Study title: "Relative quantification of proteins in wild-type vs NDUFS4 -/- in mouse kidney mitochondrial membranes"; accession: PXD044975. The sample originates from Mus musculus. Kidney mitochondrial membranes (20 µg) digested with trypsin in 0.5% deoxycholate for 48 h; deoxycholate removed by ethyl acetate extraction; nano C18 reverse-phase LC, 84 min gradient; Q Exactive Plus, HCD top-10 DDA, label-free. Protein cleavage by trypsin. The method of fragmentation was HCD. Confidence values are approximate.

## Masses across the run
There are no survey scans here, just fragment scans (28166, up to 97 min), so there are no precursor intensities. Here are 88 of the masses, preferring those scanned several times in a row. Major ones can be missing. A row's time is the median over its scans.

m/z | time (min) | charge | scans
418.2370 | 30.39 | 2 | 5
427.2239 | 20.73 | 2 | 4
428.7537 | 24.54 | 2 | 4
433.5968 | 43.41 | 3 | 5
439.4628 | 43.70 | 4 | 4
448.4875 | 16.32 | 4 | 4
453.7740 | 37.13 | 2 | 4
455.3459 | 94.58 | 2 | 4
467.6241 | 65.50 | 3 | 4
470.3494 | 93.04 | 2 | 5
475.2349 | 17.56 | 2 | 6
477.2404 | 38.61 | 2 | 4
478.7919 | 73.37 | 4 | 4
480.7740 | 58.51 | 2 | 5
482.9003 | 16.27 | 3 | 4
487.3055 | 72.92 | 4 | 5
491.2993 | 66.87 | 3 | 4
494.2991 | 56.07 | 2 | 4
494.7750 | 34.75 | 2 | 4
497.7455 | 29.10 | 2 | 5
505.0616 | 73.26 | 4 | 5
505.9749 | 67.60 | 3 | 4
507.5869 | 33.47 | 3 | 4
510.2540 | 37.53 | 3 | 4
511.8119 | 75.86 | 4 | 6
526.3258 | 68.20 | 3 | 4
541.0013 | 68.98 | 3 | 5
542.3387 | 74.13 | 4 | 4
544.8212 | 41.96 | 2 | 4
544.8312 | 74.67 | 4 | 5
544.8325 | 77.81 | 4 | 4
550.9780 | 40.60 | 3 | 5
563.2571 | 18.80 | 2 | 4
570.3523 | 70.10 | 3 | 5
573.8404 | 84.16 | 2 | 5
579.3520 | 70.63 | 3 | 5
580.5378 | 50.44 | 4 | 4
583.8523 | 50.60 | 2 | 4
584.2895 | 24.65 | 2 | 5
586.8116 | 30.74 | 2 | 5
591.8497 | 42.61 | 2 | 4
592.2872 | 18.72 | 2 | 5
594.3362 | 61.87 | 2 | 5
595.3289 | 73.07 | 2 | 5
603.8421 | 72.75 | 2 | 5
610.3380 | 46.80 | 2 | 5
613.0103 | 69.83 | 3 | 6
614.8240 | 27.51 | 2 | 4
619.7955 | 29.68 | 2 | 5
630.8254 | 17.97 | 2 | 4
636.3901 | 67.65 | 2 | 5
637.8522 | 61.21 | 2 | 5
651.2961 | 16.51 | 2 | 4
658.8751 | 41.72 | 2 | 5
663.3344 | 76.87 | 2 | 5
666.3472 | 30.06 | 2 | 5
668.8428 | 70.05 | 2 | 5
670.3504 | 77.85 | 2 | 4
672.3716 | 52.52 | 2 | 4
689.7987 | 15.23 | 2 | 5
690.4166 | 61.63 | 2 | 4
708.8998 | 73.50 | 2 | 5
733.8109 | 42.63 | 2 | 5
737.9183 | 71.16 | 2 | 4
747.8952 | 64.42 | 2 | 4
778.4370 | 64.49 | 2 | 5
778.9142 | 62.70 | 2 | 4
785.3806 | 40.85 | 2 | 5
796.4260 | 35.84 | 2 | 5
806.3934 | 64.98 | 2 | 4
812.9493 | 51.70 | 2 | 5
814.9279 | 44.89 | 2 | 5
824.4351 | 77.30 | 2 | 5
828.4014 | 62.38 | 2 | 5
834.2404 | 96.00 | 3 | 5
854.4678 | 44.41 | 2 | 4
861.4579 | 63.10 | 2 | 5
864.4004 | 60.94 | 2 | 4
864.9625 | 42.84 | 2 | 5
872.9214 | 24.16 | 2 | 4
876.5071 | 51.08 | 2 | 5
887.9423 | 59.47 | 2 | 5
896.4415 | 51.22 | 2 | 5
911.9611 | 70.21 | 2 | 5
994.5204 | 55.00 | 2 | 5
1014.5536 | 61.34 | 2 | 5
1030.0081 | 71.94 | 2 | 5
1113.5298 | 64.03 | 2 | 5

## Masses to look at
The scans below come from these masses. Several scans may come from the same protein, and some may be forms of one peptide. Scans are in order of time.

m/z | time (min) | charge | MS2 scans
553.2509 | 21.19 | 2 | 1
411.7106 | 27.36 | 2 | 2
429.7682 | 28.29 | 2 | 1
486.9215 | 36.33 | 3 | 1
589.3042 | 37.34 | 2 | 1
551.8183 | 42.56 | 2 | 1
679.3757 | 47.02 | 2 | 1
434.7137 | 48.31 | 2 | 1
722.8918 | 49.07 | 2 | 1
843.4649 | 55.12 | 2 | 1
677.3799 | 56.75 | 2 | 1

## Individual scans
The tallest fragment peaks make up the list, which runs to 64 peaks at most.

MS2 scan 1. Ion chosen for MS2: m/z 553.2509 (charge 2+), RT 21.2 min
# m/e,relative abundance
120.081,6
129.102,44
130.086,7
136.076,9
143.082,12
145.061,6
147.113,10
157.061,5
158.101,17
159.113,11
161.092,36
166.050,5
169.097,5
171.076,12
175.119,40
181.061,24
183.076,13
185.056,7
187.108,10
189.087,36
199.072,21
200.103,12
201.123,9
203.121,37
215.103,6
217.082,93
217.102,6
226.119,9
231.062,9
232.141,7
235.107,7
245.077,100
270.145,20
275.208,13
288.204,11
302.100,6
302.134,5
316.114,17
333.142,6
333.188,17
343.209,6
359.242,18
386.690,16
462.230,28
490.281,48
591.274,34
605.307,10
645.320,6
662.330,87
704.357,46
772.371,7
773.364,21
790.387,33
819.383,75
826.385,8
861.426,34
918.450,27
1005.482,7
Marked peaks: 175.12: y_1 | 200.10: internal-AQ | 217.08: a_2 | 245.08: b_2 | 288.20: y_2 | 316.11: b_3 | 359.24: y_3 | 386.69: y_7-H2O²⁺ | 490.28: y_4 | 605.31: y_5 | 662.33: y_6 | 772.37: y_7-H2O | 773.36: y_7-NH3 | 790.39: y_7 | 861.43: y_8
Interpretation: DEAQGDMALR (99%)
Source protein: Unconventional myosin-VI (Myo6, Q64331)

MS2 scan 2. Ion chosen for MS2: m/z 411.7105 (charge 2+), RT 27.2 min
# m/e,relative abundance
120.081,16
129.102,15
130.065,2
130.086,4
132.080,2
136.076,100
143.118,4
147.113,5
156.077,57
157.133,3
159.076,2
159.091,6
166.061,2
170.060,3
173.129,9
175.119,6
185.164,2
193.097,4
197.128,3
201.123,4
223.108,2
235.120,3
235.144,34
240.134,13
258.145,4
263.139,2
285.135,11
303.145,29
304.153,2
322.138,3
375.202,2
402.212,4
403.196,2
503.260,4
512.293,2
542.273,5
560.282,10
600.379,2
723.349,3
Marked peaks: 120.08: immonium F | 136.08: immonium Y | 156.08: y_1 | 159.08: internal-GT | 173.13: internal-TV-CO | 201.12: internal-TV | 235.14: a_2 | 240.13: internal-GTV-H2O | 258.15: internal-GTV | 263.14: b_2 | 285.14: y_2-H2O | 303.15: y_2 | 322.14: internal-YGT | 402.21: y_3 | 403.20: precursor-NH3²⁺ | 503.26: y_4 | 542.27: y_5-H2O | 560.28: y_5 | 723.35: y_6
Interpretation: VYGTVFH (99%)
Source protein: Glycine N-acyltransferase-like protein Keg1 (Keg1, Q9DCY0) (or a close relative)

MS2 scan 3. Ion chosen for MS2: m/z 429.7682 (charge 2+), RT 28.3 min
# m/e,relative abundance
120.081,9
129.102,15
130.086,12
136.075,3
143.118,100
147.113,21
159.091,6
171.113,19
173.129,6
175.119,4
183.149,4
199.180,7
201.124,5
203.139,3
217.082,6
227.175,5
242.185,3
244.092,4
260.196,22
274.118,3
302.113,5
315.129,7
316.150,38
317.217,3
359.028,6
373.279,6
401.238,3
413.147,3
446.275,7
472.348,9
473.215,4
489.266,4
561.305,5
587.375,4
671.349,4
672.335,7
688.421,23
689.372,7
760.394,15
Marked peaks: 129.10: y_1-H2O | 130.09: y_1-NH3 | 143.12: a_2 | 147.11: y_1 | 171.11: b_2 | 173.13: internal-VT-CO | 199.18: internal-II-CO | 201.12: internal-VT | 217.08: internal-TD | 227.18: internal-II | 242.19: y_2-H2O | 260.20: y_2 | 316.15: internal-VTD | 373.28: y_3 | 472.35: y_4 | 587.38: y_5 | 688.42: y_6
Interpretation: AVTDVIIK (99%)
Source protein: Guanine nucleotide-binding protein G(i) subunit alpha-3 (Gnai3, Q9DC51) (or a close relative)

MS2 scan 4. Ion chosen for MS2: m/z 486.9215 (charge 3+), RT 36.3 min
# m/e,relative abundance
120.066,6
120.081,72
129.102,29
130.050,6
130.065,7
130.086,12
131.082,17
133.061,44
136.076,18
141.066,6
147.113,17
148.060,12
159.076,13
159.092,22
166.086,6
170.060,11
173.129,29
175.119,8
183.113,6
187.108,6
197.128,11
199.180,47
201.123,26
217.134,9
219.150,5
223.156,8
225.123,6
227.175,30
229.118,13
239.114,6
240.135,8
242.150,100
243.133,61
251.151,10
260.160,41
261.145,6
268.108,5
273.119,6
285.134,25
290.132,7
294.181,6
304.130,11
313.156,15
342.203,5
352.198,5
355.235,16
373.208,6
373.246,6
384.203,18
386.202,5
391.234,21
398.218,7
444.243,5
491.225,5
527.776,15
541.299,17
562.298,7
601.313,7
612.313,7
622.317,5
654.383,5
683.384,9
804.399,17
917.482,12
Marked peaks: 120.08: immonium F | 129.10: y_1-H2O | 130.09: y_1-NH3 | 131.08: a_2 | 141.07: b_2-H2O | 147.11: y_1 | 159.08: b_2 | 240.14: b_3-H2O | 294.18: y_2 | 384.20: internal-VFH | 391.23: y_3 | 398.22: internal-FHI | 527.78: y_9²⁺ | 562.30: y_5 | 601.31: y_10²⁺ | 804.40: y_7 | 917.48: y_8
Interpretation: GTVFHINQGNPFK (99%)
Source protein: Glycine N-acyltransferase-like protein Keg1 (Keg1, Q9DCY0)

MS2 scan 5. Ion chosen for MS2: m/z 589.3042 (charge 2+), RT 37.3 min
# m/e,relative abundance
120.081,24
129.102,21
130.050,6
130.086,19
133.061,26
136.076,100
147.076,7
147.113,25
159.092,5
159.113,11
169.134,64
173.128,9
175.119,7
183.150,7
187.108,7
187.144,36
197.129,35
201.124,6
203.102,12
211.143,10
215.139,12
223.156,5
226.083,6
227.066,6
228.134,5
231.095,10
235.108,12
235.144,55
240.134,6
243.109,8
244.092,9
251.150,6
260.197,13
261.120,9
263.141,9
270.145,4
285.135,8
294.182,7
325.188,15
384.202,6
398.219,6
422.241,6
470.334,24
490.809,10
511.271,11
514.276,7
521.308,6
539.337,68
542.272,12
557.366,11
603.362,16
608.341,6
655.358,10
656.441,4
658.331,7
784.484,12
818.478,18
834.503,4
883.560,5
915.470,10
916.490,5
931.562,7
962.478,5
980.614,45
Relative to scan 2, the neutral mass is about 355.19 Da heavier. Recurring here: that scan's b_2. Shifted by that mass: that scan's y_2 to 658.33 (y_5 here), y_5 to 915.47 (y_8 here).
Marked peaks: 120.08: immonium F | 130.05: y_1-NH3 | 136.08: immonium Y | 147.08: y_1 | 235.14: a_2 | 243.11: y_2-H2O | 244.09: y_2-NH3 | 261.12: y_2 | 263.14: b_2 | 384.20: internal-VFH | 398.22: internal-FHI | 658.33: y_5 | 915.47: y_8
Interpretation: VYGTVFHINQ (65%)
Source protein: Glycine N-acyltransferase-like protein Keg1 (Keg1, Q9DCY0), if the peptide is right

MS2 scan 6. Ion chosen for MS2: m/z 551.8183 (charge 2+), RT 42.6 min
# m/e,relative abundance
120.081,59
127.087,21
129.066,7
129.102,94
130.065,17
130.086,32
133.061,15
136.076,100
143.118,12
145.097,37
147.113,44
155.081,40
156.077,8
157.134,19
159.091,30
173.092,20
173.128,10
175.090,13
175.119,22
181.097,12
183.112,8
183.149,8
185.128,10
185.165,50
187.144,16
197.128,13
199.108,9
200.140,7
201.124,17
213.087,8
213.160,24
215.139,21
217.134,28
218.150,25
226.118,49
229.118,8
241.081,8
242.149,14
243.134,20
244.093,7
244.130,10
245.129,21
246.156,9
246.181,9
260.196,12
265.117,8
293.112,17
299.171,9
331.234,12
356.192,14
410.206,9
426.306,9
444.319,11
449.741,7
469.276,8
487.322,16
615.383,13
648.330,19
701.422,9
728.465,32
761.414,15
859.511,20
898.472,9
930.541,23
Marked peaks: 129.10: y_1-H2O | 130.09: y_1-NH3 | 145.10: a_2 | 147.11: y_1 | 155.08: b_2-H2O | 173.09: b_2 | 226.12: b_3-H2O | 244.13: b_3 | 260.20: y_2 | 356.19: internal-LQN | 469.28: internal-LQNL | 487.32: y_4 | 615.38: y_5 | 728.47: y_6 | 859.51: y_7 | 930.54: y_8
Interpretation: ATAMLQNLLK (99%)
Source protein: Unconventional myosin-VI (Myo6, Q64331)

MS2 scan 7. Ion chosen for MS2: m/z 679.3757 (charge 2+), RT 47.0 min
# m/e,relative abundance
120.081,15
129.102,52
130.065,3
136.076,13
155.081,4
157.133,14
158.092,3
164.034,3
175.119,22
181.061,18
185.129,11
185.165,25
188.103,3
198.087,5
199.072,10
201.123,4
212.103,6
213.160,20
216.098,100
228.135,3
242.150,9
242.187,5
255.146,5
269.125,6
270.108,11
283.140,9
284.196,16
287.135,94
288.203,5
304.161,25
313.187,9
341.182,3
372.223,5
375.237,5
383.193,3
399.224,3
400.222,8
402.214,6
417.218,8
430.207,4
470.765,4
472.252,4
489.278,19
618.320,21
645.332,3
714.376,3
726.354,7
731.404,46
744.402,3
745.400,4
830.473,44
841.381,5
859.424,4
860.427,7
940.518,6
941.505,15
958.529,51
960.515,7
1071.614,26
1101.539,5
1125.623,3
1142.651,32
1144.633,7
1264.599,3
Marked peaks: 157.13: internal-AL-CO | 158.09: y_1-NH3 | 175.12: y_1 | 185.13: internal-AL | 185.17: internal-VL-CO | 188.10: a_2 | 198.09: b_2-H2O | 199.07: b_2-NH3 | 201.12: internal-SL | 213.16: internal-VL | 216.10: b_2 | 228.14: internal-QV | 242.15: internal-LQ | 269.13: b_3-H2O | 270.11: b_3-NH3 | 287.14: b_3 | 288.20: y_2 | 313.19: internal-QAL | 372.22: a_4 | 375.24: y_3 | 383.19: b_4-NH3 | 400.22: b_4 | 470.77: y_8-H2O²⁺ | 472.25: y_4-NH3 | 489.28: y_4 | 618.32: y_5 | 714.38: y_6-NH3 | 731.40: y_6 | 830.47: y_7 | 940.52: y_8-H2O | 941.51: y_8-NH3 | 958.53: y_8 | 1071.61: y_9 | 1125.62: y_10-NH3 | 1142.65: y_10
Interpretation: SQALQVLENSLR (99%)
Source protein: Glycine N-acyltransferase-like protein Keg1 (Keg1, Q9DCY0)

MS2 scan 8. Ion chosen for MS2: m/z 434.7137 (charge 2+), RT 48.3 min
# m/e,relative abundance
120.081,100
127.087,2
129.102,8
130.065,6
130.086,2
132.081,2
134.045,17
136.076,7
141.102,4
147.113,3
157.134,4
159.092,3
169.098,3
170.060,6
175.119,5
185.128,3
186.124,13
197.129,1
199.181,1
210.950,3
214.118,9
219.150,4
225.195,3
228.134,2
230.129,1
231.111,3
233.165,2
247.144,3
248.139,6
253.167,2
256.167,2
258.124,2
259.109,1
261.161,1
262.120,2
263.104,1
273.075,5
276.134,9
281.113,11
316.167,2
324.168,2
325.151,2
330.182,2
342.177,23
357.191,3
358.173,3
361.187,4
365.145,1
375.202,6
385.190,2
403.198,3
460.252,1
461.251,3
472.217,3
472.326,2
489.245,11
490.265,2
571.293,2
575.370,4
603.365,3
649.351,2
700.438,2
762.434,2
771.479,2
Marked peaks: 120.08: immonium F | 134.05: y_1 | 186.12: a_2 | 214.12: b_2 | 219.15: internal-FV-CO | 228.13: internal-VQ | 247.14: internal-FV | 248.14: internal-QF-CO | 263.10: y_2-H2O | 276.13: internal-QF | 281.11: y_2 | 324.17: b_3-H2O | 325.15: b_3-NH3 | 342.18: b_3 | 375.20: internal-VQF | 461.25: a_4 | 472.22: b_4-NH3 | 489.25: b_4 | 571.29: b_5-NH3
Interpretation: NVQFVFD (95%)
Source protein: Guanine nucleotide-binding protein G(i) subunit alpha-3 (Gnai3, Q9DC51) (or a close relative)

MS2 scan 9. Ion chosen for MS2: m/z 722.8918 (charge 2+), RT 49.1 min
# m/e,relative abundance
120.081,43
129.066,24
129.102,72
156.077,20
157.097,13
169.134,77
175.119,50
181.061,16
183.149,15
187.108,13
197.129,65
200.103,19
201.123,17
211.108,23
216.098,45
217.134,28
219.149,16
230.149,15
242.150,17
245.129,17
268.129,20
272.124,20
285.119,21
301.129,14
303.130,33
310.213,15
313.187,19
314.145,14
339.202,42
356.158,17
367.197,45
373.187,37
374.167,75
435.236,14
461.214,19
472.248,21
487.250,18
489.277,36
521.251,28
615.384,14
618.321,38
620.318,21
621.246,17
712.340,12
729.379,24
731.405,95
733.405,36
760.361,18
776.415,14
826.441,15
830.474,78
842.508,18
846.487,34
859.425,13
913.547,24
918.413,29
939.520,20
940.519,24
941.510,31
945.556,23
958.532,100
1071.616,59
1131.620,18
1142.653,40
Compared with scan 7, this peptide measures about 87.03 Da heavier. Shared peaks include that scan's y_1, y_4, y_5, y_6, y_7, y_8, y_9 and y_10. Moved by the same mass: that scan's b_2 to 303.13 (b_3 here), b_3 to 374.17 (b_4 here), b_4 to 487.25 (b_5 here).
Marked peaks: 175.12: y_1 | 285.12: b_3-H2O | 303.13: b_3 | 313.19: internal-QAL | 356.16: b_4-H2O | 374.17: b_4 | 472.25: y_4-NH3 | 487.25: b_5 | 489.28: y_4 | 618.32: y_5 | 731.41: y_6 | 830.47: y_7 | 940.52: y_8-H2O | 941.51: y_8-NH3 | 958.53: y_8 | 1071.62: y_9 | 1142.65: y_10
Interpretation: SSQALQVLENSLR (99%)
Source protein: Glycine N-acyltransferase-like protein Keg1 (Keg1, Q9DCY0)

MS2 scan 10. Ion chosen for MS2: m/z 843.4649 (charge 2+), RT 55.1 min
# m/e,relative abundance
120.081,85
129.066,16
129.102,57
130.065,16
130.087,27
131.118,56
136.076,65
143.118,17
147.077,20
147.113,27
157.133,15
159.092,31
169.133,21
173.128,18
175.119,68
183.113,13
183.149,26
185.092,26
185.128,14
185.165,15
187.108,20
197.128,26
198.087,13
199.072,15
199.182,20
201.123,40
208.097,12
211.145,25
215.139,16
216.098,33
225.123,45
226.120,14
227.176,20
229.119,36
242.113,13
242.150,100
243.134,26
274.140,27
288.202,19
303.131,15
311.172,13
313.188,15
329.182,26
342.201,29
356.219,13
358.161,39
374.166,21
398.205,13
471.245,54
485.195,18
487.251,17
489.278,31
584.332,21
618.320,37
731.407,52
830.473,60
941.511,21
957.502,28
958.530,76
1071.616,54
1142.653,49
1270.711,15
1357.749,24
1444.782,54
Relative to scan 9, this peptide measures about 241.15 Da heavier. Recurring here: that scan's y_1, y_4, y_5, y_6, y_7, y_8, y_9 and y_10.
Marked peaks: 175.12: y_1 | 225.12: b_2-NH3 | 242.15: b_2 | 288.20: y_2 | 303.13: internal-QSS | 311.17: b_3-H2O | 313.19: internal-QAL | 329.18: b_3 | 342.20: internal-VLE | 374.17: internal-SSQA | 398.21: b_4-H2O | 489.28: y_4 | 618.32: y_5 | 731.41: y_6 | 830.47: y_7 | 941.51: y_8-NH3 | 958.53: y_8 | 1071.62: y_9 | 1142.65: y_10 | 1270.71: y_11 | 1357.75: y_12 | 1444.78: y_13
Interpretation: LQSSQALQVLENSLR (99%)
Source protein: Glycine N-acyltransferase-like protein Keg1 (Keg1, Q9DCY0)

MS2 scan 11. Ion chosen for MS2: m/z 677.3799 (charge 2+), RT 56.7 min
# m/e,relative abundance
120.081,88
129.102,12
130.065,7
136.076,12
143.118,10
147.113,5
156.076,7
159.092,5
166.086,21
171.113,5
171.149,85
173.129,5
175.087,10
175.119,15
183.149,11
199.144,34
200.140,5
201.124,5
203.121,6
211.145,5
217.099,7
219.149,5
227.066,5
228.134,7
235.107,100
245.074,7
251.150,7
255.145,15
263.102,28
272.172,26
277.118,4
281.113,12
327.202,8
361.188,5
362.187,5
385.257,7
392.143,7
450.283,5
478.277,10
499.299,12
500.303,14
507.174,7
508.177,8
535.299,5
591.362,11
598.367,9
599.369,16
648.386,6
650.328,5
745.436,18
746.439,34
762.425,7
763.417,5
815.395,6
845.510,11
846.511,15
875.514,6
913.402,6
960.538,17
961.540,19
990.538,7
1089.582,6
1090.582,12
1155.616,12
Marked peaks: 120.08: immonium F | 166.09: y_1 | 171.15: a_2 | 199.14: b_2 | 228.13: internal-VAG | 263.10: y_2-H2O | 281.11: y_2 | 327.20: b_4 | 846.51: b_9 | 1155.62: y_11
Interpretation: VVAGVLHLGNIDF (99%)
Source protein: Unconventional myosin-VI (Myo6, Q64331)

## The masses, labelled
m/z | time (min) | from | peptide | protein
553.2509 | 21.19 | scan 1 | DEAQGDMALR | Myo6
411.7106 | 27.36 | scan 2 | VYGTVFH | Keg1 (or a close relative)
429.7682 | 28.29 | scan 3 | AVTDVIIK | Gnai3 (or a close relative)
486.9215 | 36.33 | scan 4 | GTVFHINQGNPFK | Keg1
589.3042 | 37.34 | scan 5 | VYGTVFHINQ (uncertain) | Keg1, if the peptide is right
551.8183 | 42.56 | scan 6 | ATAMLQNLLK | Myo6
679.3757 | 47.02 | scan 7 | SQALQVLENSLR | Keg1
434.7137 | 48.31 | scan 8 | NVQFVFD | Gnai3 (or a close relative)
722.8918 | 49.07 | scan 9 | SSQALQVLENSLR | Keg1
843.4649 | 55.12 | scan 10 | LQSSQALQVLENSLR | Keg1
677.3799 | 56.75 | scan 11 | VVAGVLHLGNIDF | Myo6

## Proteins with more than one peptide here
- Scans 1, 6 and 11: 3 peptides of Unconventional myosin-VI (Myo6, Q64331). These scans cover residues 340-352, 1026-1035 and 1253-1262 of its 1262 residues.
- Scans 2, 4, 7, 9 and 10: 5 peptides of Glycine N-acyltransferase-like protein Keg1 (Keg1, Q9DCY0). These scans cover residues 4-18 and 27-41 of its 295 residues. 1 of the peptides could also come from a close relative. Scan 5 may belong here too.
- Scans 3 and 8: 2 peptides of Guanine nucleotide-binding protein G(i) subunit alpha-3 (Gnai3, Q9DC51). These scans cover residues 331-345 of its 354 residues. Each could also come from a close relative.